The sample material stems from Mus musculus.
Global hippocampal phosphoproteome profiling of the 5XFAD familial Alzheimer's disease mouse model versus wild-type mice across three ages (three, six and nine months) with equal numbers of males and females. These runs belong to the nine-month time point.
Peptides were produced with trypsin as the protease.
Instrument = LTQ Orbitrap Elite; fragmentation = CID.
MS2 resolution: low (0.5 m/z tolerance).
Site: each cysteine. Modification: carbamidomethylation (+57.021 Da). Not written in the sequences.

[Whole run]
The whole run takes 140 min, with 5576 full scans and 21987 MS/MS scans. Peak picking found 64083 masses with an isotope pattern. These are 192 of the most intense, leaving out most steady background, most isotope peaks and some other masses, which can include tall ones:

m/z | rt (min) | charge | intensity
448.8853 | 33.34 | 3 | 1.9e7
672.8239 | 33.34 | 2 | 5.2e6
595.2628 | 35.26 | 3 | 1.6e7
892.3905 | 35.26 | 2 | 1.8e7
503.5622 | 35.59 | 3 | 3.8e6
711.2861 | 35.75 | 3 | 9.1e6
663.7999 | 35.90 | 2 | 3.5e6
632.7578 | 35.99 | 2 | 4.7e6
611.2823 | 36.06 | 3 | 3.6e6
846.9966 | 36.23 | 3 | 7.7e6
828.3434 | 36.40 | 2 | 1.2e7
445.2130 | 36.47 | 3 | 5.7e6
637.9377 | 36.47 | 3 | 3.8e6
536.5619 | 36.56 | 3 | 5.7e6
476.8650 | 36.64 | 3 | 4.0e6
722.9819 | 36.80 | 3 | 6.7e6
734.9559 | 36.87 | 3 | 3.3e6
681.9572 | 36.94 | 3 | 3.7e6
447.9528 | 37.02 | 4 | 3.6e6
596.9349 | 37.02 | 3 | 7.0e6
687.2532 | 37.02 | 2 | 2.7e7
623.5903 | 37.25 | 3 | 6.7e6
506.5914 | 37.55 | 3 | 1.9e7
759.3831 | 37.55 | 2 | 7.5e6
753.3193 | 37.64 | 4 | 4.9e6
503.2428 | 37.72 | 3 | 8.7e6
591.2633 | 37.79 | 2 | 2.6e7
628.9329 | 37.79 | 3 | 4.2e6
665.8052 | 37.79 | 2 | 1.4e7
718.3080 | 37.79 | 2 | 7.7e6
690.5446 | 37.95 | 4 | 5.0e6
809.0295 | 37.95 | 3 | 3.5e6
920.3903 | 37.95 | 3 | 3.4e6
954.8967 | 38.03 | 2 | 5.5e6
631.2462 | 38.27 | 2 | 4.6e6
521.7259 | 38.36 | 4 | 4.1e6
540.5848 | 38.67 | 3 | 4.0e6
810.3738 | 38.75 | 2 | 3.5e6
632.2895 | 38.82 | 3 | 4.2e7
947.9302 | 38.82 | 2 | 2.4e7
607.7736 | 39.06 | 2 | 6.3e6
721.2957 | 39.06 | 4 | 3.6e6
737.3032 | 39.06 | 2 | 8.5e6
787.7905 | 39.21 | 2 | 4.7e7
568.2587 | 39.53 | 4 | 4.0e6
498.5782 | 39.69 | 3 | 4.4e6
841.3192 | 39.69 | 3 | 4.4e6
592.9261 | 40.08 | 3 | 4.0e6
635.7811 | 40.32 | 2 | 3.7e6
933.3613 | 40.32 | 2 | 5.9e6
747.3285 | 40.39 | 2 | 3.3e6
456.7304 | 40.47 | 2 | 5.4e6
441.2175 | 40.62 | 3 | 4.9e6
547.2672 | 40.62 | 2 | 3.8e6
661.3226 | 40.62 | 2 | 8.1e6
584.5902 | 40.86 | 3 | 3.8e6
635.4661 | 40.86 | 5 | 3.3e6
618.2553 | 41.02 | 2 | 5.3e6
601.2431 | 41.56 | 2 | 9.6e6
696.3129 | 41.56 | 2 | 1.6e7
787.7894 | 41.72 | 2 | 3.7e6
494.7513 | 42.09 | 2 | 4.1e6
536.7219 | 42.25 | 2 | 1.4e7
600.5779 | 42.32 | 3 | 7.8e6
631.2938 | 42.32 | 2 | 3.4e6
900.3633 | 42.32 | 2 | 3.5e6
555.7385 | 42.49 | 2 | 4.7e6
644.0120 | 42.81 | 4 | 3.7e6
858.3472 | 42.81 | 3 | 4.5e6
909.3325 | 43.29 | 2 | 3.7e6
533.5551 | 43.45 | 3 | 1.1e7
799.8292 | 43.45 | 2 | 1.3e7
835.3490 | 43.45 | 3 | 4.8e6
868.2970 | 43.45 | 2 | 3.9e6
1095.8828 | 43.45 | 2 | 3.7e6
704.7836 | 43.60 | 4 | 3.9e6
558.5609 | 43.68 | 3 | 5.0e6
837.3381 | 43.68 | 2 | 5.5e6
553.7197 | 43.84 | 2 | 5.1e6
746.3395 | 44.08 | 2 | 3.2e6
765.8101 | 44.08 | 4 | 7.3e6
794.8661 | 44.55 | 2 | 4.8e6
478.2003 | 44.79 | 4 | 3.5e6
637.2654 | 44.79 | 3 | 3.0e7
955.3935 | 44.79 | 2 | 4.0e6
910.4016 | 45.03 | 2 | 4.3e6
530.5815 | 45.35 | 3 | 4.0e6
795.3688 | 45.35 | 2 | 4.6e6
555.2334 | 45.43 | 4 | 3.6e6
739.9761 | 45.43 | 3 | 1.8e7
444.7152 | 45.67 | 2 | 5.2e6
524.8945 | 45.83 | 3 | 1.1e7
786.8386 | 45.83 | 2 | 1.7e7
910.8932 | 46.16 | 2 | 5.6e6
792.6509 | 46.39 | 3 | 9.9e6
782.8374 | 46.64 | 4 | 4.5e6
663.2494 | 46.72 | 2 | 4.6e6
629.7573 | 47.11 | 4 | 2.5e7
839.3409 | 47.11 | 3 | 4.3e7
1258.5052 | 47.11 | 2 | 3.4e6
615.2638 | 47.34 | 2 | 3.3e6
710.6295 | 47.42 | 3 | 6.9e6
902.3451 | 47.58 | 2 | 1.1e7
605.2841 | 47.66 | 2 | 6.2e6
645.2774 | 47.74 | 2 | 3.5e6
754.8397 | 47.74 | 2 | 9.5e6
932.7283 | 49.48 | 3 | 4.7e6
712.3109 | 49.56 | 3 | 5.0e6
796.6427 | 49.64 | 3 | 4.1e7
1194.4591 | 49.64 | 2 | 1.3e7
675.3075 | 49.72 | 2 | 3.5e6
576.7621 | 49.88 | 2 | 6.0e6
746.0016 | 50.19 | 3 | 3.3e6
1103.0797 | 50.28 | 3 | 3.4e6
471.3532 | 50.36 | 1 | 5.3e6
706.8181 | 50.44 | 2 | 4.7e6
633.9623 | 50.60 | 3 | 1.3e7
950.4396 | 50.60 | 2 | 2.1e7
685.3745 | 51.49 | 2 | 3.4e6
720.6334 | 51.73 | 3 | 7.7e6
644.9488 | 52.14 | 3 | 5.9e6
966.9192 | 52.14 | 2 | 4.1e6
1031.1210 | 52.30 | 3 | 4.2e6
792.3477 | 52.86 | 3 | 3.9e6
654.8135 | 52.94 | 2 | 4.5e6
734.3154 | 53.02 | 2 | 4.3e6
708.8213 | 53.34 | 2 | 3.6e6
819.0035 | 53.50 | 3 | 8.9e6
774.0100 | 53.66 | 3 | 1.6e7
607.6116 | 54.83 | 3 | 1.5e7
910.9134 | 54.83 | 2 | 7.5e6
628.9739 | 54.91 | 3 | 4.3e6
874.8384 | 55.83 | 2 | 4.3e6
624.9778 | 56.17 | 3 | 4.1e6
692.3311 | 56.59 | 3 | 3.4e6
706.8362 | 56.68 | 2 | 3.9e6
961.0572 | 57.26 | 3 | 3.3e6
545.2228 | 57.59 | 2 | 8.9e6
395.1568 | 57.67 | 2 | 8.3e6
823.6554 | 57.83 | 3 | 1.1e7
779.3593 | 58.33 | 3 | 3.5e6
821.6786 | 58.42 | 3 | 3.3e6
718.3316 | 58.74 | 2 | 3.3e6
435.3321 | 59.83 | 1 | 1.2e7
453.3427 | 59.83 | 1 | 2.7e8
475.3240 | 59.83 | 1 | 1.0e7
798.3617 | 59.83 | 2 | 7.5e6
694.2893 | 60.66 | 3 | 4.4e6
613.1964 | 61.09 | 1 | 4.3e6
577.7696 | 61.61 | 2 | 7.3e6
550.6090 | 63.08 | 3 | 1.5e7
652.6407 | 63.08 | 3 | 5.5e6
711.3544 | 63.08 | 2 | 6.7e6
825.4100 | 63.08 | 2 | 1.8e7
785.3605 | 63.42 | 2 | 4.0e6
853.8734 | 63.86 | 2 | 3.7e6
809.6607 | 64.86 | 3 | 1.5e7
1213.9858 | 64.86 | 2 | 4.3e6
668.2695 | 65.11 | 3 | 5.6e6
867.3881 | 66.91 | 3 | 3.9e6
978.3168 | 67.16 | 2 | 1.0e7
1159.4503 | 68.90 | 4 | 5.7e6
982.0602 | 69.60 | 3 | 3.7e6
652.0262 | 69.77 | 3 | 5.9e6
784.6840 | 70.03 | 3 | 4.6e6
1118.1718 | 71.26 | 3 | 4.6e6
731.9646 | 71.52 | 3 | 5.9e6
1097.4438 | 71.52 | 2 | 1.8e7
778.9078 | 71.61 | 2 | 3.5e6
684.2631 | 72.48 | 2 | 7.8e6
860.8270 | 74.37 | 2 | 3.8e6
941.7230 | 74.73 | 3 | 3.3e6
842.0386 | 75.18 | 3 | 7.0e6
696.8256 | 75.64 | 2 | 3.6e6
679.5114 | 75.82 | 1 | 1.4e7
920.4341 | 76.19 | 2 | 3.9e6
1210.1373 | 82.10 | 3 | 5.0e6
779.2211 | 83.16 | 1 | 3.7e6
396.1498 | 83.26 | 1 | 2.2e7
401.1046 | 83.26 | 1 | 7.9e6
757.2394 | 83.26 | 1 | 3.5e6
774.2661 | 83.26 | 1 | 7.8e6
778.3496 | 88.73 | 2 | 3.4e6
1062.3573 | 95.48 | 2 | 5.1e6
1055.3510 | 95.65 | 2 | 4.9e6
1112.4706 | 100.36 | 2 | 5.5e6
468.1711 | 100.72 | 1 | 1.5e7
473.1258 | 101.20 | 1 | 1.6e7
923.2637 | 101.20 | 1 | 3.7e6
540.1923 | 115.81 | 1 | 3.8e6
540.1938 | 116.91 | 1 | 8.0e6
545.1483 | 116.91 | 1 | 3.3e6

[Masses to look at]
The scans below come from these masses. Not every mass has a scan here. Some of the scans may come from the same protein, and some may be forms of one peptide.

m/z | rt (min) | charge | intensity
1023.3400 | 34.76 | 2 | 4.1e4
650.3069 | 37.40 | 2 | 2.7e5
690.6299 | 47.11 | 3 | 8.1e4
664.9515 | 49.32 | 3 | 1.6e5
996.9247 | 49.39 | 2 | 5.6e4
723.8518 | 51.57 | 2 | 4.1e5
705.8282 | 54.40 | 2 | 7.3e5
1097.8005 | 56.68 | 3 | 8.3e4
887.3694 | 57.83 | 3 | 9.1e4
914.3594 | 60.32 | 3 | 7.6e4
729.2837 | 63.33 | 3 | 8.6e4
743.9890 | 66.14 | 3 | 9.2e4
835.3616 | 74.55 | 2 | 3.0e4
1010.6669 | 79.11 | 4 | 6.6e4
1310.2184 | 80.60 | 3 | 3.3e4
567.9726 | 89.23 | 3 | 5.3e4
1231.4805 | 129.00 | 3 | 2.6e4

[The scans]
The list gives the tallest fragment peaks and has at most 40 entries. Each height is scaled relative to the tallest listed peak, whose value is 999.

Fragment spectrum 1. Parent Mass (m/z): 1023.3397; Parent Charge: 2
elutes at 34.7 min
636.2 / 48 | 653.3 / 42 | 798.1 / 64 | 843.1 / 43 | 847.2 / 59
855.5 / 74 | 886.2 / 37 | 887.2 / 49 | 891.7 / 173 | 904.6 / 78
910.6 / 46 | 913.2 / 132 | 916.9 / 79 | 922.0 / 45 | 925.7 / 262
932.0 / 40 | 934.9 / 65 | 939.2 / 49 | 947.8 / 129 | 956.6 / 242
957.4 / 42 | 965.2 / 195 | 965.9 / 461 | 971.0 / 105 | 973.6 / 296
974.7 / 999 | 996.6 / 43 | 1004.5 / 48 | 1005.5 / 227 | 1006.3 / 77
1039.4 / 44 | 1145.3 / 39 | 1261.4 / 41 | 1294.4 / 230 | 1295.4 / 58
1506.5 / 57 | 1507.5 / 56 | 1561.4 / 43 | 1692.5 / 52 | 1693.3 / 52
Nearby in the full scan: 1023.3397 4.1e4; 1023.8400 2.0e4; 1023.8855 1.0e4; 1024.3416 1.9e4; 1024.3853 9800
Likeliest peptide: EPEEGEDDRDS(+79.97)ANGEDDS (strong)
Fragment matches: {"636.2": "y(6)", "653.3": "b(6)-H2O", "913.2": "b(16) 2+", "922.0": "b(17)-H3PO4 2+", "971.0": "b(17) 2+", "974.7": "precursor-H3PO4 2+", "1039.4": "b(9)-H2O", "1145.3": "y(10)", "1506.5": "b(13)-H2O", "1561.4": "y(14)", "1692.5": "b(15)-H2O", "1693.3": "b(15)-H2O isotope"}

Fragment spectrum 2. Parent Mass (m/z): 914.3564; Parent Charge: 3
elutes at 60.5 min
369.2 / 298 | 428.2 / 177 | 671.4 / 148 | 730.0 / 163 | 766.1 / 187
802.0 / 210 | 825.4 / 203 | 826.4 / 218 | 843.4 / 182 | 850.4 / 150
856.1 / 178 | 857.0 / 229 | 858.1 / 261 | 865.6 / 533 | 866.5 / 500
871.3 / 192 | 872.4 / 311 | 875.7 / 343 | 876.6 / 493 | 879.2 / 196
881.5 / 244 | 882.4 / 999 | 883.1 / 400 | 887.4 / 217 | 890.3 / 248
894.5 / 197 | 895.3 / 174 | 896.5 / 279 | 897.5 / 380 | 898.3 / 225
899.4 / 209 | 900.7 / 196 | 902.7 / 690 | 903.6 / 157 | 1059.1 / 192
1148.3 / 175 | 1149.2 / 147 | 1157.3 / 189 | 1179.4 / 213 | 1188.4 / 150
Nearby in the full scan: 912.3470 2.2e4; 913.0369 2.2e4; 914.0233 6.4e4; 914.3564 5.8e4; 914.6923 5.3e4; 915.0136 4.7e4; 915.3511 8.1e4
Likeliest peptide: EKS(+79.97)S(+79.97)DDTTDAQMDEQDLNEPLAK picked at isotope +1 (very weak); or EKSS(+79.97)DDTT(+79.97)DAQMDEQDLNEPLAK picked at isotope +1 (very weak); or EKS(+79.97)SDDTT(+79.97)DAQMDEQDLNEPLAK picked at isotope +1 (very weak); or EKSS(+79.97)DDT(+79.97)TDAQMDEQDLNEPLAK picked at isotope +1 (very weak)
The peaks do not settle the modification site.
Fragment matches for the first candidate: {"428.2": "y(4)", "671.4": "y(6)", "766.1": "y(13) 2+", "825.4": "b(7)-H3PO4", "871.3": "y(22) 3+", "872.4": "b(15)-H3PO4 2+", "1157.3": "b(19) 2+"}

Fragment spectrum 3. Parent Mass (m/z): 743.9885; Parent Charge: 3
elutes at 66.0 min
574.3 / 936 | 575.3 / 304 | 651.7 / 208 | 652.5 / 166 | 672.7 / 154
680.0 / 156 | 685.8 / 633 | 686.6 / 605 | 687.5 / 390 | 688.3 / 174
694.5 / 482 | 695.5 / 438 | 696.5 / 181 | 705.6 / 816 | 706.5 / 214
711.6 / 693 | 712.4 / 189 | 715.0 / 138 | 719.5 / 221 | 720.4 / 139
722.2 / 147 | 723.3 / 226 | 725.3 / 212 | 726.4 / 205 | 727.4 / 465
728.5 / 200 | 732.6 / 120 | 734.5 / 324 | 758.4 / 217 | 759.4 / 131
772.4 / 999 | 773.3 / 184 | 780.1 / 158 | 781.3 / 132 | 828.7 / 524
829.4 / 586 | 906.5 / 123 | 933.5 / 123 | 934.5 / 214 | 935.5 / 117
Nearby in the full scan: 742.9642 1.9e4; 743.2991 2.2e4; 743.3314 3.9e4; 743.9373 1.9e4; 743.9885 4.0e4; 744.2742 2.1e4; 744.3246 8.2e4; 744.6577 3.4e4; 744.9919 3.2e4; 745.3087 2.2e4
Likeliest peptide: AEEAAQENAS(+79.97)DYLAIPSENK (moderate); or AEEAAQENASDY(+79.97)LAIPSENK (very weak)
The peaks do not settle the modification site.
Fragment matches for the first candidate: {"574.3": "y(5)", "694.5": "y(12) 2+", "711.6": "precursor-H3PO4 3+", "723.3": "b(14)-H3PO4 2+", "758.4": "y(7)", "759.4": "y(7) isotope", "772.4": "b(14) 2+", "780.1": "b(15)-H3PO4 2+", "828.7": "b(15) 2+ or b(16)-H3PO4 2+"}

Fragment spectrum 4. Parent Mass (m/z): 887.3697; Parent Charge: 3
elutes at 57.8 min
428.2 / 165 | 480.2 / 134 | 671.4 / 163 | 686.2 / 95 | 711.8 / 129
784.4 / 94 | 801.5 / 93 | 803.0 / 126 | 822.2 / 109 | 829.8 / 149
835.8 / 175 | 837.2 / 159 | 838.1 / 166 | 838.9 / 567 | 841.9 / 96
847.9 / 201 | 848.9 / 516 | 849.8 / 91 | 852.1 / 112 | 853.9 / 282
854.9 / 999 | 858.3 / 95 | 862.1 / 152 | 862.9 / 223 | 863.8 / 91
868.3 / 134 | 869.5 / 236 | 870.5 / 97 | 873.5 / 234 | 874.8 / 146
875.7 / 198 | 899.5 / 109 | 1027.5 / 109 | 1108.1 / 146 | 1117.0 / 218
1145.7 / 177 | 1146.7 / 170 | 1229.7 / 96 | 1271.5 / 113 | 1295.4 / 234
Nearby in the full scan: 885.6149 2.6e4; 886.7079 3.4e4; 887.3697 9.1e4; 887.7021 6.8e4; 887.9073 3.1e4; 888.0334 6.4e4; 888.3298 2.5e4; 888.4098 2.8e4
Likeliest peptide: EKSS(+79.97)DDTTDAQMDEQDLNEPLAK (very weak); or EKS(+79.97)SDDTTDAQMDEQDLNEPLAK (very weak); or EKSSDDT(+79.97)TDAQMDEQDLNEPLAK (very weak); or EKSSDDTT(+79.97)DAQMDEQDLNEPLAK (very weak)
The peaks do not settle the modification site.
Fragment matches for the first candidate: {"428.2": "y(4)", "671.4": "y(6)", "784.4": "y(7)", "801.5": "y(14) 2+", "854.9": "precursor-H3PO4 3+", "899.5": "y(8)", "1027.5": "y(9)", "1108.1": "b(19)-H2O 2+", "1117.0": "b(19) 2+", "1271.5": "y(11)"}

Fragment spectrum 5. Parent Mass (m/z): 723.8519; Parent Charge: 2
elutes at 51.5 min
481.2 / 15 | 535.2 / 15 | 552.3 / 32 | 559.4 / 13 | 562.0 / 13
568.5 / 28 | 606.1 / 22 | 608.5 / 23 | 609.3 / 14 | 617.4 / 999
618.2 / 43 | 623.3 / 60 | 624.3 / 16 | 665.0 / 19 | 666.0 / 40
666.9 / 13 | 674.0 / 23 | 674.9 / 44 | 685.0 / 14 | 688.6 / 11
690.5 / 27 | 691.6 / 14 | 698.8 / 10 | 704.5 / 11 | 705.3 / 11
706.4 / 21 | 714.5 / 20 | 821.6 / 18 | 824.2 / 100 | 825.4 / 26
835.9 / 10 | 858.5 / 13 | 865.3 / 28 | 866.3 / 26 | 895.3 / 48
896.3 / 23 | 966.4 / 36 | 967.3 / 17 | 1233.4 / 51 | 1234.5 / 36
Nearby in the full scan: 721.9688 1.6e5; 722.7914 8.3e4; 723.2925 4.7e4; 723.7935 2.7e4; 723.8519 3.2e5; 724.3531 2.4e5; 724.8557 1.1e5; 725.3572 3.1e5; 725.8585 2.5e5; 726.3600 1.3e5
Likeliest peptide: NVPGLAAPSS(+79.97)PTQK (moderate); or NVPGLAAPS(+79.97)SPTQK (very weak)
The peaks do not settle the modification site.
Fragment matches for the first candidate: {"552.3": "b(6)", "617.4": "y(12) 2+", "623.3": "b(7)", "624.3": "b(7) isotope", "824.2": "y(7)", "825.4": "y(7) isotope", "895.3": "y(8)", "896.3": "y(8) isotope", "966.4": "y(9)", "967.3": "y(9) isotope", "1233.4": "y(12)", "1234.5": "y(12) isotope"}

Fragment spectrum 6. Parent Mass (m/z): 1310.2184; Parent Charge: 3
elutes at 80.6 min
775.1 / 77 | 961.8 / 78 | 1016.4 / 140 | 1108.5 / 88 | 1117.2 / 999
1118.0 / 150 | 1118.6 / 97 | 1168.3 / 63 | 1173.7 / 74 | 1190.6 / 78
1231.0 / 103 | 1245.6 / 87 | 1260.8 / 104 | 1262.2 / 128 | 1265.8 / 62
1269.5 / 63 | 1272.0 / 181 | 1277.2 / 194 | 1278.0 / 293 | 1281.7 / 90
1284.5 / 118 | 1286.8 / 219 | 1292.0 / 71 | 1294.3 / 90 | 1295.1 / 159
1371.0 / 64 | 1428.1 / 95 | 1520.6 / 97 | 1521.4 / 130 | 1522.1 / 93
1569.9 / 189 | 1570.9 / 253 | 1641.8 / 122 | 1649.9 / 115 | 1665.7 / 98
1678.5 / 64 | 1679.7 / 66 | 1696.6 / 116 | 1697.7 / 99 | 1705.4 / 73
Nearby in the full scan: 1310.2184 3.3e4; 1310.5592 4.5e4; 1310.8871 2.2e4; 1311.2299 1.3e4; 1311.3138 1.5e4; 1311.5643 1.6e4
Likeliest peptide: DAESVECPDADS(+79.97)LNIPDVDEEGFSIKPEANQNDTK (strong)
Fragment matches: {"775.1": "y(14) 2+", "961.8": "y(17) 2+", "1016.4": "y(9)", "1117.2": "y(20) 2+", "1173.7": "y(21) 2+", "1231.0": "y(22) 2+", "1272.0": "y(34) 3+", "1371.0": "y(24) 2+", "1428.1": "y(25) 2+", "1521.4": "y(27) 2+ or b(28)-H3PO4 2+", "1569.9": "y(28) 2+", "1649.9": "y(29) 2+", "1696.6": "b(15)", "1697.7": "b(15) isotope", "1705.4": "y(30)-H2O 2+"}

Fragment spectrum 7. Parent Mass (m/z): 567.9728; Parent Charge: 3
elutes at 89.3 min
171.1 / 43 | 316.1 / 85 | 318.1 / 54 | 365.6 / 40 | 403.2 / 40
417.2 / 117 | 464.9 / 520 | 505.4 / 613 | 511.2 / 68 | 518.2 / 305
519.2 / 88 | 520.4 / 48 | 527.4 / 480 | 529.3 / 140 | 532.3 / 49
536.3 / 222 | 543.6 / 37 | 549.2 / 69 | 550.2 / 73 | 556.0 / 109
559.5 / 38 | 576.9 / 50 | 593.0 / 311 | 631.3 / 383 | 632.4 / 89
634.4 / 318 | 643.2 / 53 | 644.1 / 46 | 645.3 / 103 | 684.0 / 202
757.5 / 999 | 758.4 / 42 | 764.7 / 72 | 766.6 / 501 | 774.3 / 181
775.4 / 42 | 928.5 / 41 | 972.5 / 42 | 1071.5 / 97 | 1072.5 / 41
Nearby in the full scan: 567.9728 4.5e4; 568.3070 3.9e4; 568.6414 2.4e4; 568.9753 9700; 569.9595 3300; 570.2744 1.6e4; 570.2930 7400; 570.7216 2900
Likeliest peptide: AVFVDLEPTVIDEVR (very strong)
Fragment matches: {"171.1": "b(2)", "316.1": "y(5) 2+", "318.1": "b(3)", "365.6": "y(6) 2+", "403.2": "y(3)", "417.2": "b(4)", "464.9": "y(8) 2+", "518.2": "y(4)", "519.2": "y(4) isotope", "527.4": "b(10)-H2O 2+", "529.3": "y(9) 2+", "532.3": "b(5)", "536.3": "b(10) 2+", "576.9": "y(10)-H2O 2+", "593.0": "b(11) 2+", "631.3": "y(5)", "632.4": "y(5) isotope", "634.4": "y(11)-H2O 2+", "643.2": "y(11) 2+", "645.3": "b(6)", "684.0": "y(12)-H2O 2+", "757.5": "y(13)-H2O 2+", "766.6": "y(13) 2+", "774.3": "b(7)", "775.4": "b(7) isotope", "928.5": "y(8)", "972.5": "b(9)", "1071.5": "b(10)", "1072.5": "b(10) isotope"}

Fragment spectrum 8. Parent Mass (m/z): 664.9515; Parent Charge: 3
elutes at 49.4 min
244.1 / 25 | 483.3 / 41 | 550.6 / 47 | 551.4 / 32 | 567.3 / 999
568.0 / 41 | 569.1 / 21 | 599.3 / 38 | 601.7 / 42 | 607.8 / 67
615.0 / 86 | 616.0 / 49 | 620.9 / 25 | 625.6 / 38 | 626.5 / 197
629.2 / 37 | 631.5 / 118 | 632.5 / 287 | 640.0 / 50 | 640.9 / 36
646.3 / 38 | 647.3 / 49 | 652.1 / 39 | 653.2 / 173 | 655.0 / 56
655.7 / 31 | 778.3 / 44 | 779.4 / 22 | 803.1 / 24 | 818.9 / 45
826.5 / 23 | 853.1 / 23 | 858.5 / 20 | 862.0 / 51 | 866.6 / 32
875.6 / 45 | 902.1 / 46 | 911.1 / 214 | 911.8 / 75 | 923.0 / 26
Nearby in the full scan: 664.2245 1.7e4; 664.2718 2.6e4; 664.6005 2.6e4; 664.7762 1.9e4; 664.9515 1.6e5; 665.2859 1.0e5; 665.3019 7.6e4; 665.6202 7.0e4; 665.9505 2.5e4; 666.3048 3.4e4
Likeliest peptide: TASETRS(+79.97)EGSEYEEIPK (weak); or TASETRSEGS(+79.97)EYEEIPK (very weak); or TAS(+79.97)ETRSEGSEYEEIPK (very weak)
The peaks do not settle the modification site.
Fragment matches for the first candidate: {"244.1": "y(2)", "615.0": "y(5)", "631.5": "y(16) 3+", "632.5": "precursor-H3PO4 3+", "646.3": "b(6)", "778.3": "y(6)", "779.4": "y(6) isotope", "826.5": "b(15)-H3PO4 2+", "862.0": "y(15)-H3PO4 2+", "911.1": "y(15) 2+"}

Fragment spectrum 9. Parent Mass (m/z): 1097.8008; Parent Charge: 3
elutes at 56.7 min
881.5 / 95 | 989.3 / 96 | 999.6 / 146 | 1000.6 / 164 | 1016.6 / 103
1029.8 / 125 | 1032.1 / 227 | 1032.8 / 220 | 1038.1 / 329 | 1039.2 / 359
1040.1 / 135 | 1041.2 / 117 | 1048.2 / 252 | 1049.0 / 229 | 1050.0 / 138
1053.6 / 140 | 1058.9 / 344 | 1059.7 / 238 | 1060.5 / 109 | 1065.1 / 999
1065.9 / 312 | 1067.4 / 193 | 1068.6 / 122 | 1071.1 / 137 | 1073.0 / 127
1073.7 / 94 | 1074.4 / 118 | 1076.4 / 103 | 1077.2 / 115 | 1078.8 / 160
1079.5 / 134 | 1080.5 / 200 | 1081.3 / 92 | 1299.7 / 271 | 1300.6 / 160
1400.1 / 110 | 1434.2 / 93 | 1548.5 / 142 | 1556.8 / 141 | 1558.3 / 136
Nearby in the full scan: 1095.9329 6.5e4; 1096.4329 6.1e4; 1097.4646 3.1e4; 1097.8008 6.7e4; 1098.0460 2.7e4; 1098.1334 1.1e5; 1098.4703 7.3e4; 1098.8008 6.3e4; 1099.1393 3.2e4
Likeliest peptide: KKS(+79.97)PATPQAKPDGAAGM(+15.99)AAEEEEDEYSGGLC picked at isotope +1 (very weak); or KKSPAT(+79.97)PQAKPDGAAGM(+15.99)AAEEEEDEYSGGLC picked at isotope +1 (very weak); or KKSPATPQAKPDGAAGM(+15.99)AAEEEEDEYS(+79.97)GGLC picked at isotope +1 (very weak)
The peaks do not settle the modification site.
Fragment matches for the first candidate: {"1000.6": "b(29) 3+", "1038.1": "b(30) 3+", "1065.1": "precursor-H3PO4 3+", "1067.4": "b(21) 2+", "1299.7": "y(25) 2+", "1434.2": "y(28) 2+ or b(27)-H2O 2+", "1556.8": "b(30) 2+"}

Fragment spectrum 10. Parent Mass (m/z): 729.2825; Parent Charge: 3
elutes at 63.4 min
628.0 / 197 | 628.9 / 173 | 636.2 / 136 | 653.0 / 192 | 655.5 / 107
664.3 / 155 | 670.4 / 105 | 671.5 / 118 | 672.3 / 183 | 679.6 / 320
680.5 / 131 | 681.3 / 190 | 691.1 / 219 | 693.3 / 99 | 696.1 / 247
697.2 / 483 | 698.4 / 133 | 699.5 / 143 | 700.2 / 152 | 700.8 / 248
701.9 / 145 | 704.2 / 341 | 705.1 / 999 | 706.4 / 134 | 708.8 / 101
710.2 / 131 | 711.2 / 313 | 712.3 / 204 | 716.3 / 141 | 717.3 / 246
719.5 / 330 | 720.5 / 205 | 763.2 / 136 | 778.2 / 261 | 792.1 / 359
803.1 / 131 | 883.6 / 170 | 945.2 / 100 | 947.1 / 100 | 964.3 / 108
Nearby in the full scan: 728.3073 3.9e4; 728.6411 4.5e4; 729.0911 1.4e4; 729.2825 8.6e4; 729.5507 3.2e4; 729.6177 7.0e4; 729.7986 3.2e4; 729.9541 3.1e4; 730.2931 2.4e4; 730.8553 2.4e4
Likeliest peptide: DYEEVGVDSVEGEGEEEGEE (moderate)
Fragment matches: {"636.2": "b(5)", "693.3": "b(6)", "705.1": "b(13) 2+", "778.2": "y(7)", "792.1": "b(7)", "964.3": "y(9)"}

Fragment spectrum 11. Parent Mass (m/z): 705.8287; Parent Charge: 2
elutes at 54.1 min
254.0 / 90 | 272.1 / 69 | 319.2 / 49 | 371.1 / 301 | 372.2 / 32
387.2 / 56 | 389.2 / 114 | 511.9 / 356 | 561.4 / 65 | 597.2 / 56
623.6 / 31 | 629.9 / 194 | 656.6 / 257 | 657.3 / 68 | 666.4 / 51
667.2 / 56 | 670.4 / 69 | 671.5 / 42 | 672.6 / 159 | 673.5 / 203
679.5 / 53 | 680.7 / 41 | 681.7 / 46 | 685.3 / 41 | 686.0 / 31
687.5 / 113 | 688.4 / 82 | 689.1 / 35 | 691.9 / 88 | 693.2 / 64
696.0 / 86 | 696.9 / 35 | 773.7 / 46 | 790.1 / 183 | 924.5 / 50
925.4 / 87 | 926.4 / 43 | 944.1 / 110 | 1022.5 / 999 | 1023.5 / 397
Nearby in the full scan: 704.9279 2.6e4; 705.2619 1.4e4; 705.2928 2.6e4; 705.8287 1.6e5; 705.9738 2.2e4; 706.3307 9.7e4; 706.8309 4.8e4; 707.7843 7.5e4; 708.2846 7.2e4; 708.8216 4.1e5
Likeliest peptide: DSSVPGS(+79.97)PSSIVAK (weak); or DSSVPGSPSS(+79.97)IVAK (very weak); or DSSVPGSPS(+79.97)SIVAK (very weak)
The peaks do not settle the modification site.
Fragment matches for the first candidate: {"272.1": "b(3)-H2O", "371.1": "b(4)-H2O", "372.2": "b(4)-H2O isotope", "389.2": "b(4)", "511.9": "y(10) 2+", "561.4": "y(11) 2+", "924.5": "y(10)-H3PO4", "925.4": "y(9)", "926.4": "y(9) isotope", "1022.5": "y(10)", "1023.5": "y(10) isotope"}

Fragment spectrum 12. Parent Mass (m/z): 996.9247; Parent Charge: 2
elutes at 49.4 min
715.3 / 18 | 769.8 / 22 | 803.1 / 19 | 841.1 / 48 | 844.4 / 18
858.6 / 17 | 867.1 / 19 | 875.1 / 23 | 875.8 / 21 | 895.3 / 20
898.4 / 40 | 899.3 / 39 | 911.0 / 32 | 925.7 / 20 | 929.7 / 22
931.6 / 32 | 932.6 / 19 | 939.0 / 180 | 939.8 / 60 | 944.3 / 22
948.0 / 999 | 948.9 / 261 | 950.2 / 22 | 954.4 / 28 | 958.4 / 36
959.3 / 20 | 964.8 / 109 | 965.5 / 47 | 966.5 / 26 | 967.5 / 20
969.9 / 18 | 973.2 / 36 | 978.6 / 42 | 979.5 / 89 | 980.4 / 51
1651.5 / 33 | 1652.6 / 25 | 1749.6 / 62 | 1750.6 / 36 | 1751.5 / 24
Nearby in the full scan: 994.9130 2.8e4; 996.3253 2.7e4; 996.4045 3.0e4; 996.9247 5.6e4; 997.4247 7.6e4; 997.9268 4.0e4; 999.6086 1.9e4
Likeliest peptide: TASETRS(+79.97)EGSEYEEIPK (weak); or TASETRSEGS(+79.97)EYEEIPK (very weak); or TASET(+79.97)RSEGSEYEEIPK (very weak); or TAS(+79.97)ETRSEGSEYEEIPK (very weak)
The peaks do not settle the modification site.
Fragment matches for the first candidate: {"715.3": "b(7)-H3PO4", "769.8": "b(14)-H3PO4 2+", "844.4": "b(8)-H3PO4", "875.1": "b(16)-H3PO4 2+", "911.0": "y(15) 2+", "948.0": "precursor-H3PO4 2+", "1651.5": "b(15)-H3PO4", "1652.6": "b(15)-H3PO4 isotope", "1749.6": "b(15)", "1750.6": "b(15) isotope"}

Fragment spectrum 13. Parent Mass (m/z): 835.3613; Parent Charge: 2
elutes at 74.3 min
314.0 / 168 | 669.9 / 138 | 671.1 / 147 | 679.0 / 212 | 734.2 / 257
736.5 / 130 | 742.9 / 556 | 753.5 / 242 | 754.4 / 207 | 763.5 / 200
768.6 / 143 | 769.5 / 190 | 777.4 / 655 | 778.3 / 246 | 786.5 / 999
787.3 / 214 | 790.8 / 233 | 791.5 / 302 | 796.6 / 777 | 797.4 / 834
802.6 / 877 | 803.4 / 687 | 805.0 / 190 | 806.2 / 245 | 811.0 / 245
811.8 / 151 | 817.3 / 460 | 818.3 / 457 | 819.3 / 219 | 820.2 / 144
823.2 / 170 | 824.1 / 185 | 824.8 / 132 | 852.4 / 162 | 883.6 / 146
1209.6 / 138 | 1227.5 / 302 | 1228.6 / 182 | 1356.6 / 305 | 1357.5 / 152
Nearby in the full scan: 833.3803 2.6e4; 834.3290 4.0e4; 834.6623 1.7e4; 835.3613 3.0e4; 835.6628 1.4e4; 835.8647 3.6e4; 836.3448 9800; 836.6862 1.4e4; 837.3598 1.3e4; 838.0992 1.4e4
Likeliest peptide: EIHPYLVM(+15.99)DLEQS(+79.97) (very strong)
Fragment matches: {"314.0": "y(2)", "671.1": "y(5)", "679.0": "b(11) 2+", "742.9": "b(12) 2+", "753.5": "b(6)", "786.5": "precursor-H3PO4 2+", "818.3": "y(6)", "852.4": "b(7)", "1209.6": "b(10)-H2O", "1227.5": "b(10)", "1228.6": "b(10) isotope", "1356.6": "b(11)", "1357.5": "b(11) isotope"}

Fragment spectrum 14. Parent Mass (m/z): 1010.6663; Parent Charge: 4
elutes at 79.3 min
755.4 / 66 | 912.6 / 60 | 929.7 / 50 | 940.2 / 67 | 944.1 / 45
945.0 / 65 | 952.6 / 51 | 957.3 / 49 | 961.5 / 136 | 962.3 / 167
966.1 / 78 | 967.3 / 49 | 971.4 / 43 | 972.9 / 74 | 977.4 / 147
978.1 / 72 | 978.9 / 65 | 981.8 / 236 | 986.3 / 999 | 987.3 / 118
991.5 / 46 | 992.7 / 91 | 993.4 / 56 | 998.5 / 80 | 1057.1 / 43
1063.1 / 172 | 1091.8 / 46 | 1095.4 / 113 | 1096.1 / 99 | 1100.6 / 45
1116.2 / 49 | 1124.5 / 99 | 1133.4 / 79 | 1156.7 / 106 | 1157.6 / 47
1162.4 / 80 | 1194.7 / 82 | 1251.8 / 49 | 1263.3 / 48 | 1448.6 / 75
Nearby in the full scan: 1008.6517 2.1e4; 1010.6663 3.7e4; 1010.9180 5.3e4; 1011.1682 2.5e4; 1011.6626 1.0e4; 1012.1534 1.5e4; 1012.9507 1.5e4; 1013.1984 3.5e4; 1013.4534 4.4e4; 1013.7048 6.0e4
Likeliest peptide: unknown

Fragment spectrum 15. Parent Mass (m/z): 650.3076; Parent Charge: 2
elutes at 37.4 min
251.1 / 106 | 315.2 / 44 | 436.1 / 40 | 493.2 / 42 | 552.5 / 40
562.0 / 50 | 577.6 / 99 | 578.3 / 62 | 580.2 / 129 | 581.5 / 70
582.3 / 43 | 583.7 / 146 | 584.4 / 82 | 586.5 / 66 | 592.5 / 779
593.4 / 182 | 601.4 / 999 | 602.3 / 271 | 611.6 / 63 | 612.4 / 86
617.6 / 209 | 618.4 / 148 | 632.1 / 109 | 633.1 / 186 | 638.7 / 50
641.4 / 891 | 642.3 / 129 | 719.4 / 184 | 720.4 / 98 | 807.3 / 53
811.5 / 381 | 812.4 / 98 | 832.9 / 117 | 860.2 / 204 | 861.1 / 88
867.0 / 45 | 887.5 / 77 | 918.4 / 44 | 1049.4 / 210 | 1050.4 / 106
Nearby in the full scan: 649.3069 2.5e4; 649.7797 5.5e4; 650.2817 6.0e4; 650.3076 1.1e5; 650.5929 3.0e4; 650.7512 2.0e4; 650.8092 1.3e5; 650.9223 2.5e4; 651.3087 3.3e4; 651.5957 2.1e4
Likeliest peptide: HLLETHSS(+79.97)PAK (weak); or HLLETHS(+79.97)SPAK (very weak); or HLLET(+79.97)HSSPAK (very weak)
The peaks do not settle the modification site.
Fragment matches for the first candidate: {"251.1": "b(2)", "315.2": "y(3)", "493.2": "b(4)", "601.4": "precursor-H3PO4 2+", "641.4": "precursor-H2O 2+", "807.3": "y(7)", "887.5": "b(8)-H3PO4", "918.4": "y(8)-H2O", "1049.4": "y(9)", "1050.4": "y(9) isotope"}

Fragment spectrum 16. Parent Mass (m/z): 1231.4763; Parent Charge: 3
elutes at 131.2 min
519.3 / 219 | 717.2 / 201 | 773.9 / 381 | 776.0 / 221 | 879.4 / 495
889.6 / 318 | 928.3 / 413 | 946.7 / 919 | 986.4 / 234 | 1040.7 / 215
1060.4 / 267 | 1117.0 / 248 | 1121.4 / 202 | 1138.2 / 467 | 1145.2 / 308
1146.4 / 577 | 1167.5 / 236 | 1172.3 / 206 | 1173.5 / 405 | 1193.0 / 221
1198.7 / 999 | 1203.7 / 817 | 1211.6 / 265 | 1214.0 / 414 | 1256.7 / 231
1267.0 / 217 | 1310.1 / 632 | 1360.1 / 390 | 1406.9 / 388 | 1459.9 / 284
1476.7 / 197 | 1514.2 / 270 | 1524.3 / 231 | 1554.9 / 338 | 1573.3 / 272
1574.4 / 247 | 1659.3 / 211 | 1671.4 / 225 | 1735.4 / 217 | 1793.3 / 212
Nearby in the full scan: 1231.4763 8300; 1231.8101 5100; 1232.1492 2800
Likeliest peptide: MES(+79.97)EAGADDSAEEGDLLDDDDNEDRGDDQLELK picked at isotope +1 (weak); or MES(+79.97)EAGADDSAEEGDLLDDDDN(+0.98)EDRGDDQLELK (very weak); or MESEAGADDS(+79.97)AEEGDLLDDDDNEDRGDDQLELK picked at isotope +1 (very weak)
Fragment matches for the first candidate: {"773.9": "y(13) 2+", "946.7": "y(16) 2+", "986.4": "b(9)", "1117.0": "y(19) 2+", "1198.7": "precursor-H3PO4 3+", "1203.7": "b(23)-H3PO4 2+", "1310.1": "b(24) 2+ or y(23) 2+", "1459.9": "y(26)-H2O 2+", "1476.7": "b(15)-H3PO4"}

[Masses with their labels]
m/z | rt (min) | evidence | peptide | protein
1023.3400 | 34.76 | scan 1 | EPEEGEDDRDS(+79.97)ANGEDDS | Hnrnpc
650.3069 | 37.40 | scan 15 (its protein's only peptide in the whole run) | HLLETHSS(+79.97)PAK (site uncertain) | Aftph (rests on one peptide)
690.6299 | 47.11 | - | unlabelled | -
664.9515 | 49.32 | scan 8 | TASETRS(+79.97)EGSEYEEIPK (only a guess) | Prrc2a, if the peptide is right
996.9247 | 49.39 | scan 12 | TASETRS(+79.97)EGSEYEEIPK (site uncertain) | Prrc2a
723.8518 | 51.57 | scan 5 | NVPGLAAPSS(+79.97)PTQK (site uncertain) | Ppp6r2
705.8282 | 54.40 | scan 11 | DSSVPGS(+79.97)PSSIVAK (only a guess) | Dmtn, if the peptide is right
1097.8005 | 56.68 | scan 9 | KKS(+79.97)PATPQAKPDGAAGM(+15.99)AAEEEEDEYSGGLC picked at isotope +1 (only a guess) | Napg, if the peptide is right
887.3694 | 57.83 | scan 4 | EKSS(+79.97)DDTTDAQMDEQDLNEPLAK (site uncertain) | Slmap
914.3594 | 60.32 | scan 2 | EKS(+79.97)S(+79.97)DDTTDAQMDEQDLNEPLAK picked at isotope +1 (only a guess) | Slmap, if the peptide is right
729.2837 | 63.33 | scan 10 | DYEEVGVDSVEGEGEEEGEE (uncertain) | Tuba1a (or a close relative), if the peptide is right
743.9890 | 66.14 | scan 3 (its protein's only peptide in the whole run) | AEEAAQENAS(+79.97)DYLAIPSENK (site uncertain) | Scn3b (rests on one peptide)
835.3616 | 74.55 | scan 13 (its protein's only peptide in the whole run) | EIHPYLVM(+15.99)DLEQS(+79.97) | Pycard (rests on one peptide)
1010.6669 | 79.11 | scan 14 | unlabelled | -
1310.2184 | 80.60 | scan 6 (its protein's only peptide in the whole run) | DAESVECPDADS(+79.97)LNIPDVDEEGFSIKPEANQNDTK | Fcho2 (rests on one peptide)
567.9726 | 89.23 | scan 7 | AVFVDLEPTVIDEVR | Tuba1a (or a close relative)
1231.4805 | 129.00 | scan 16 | MES(+79.97)EAGADDSAEEGDLLDDDDNEDRGDDQLELK picked at isotope +1 (only a guess) | Hnrnpc, if the peptide is right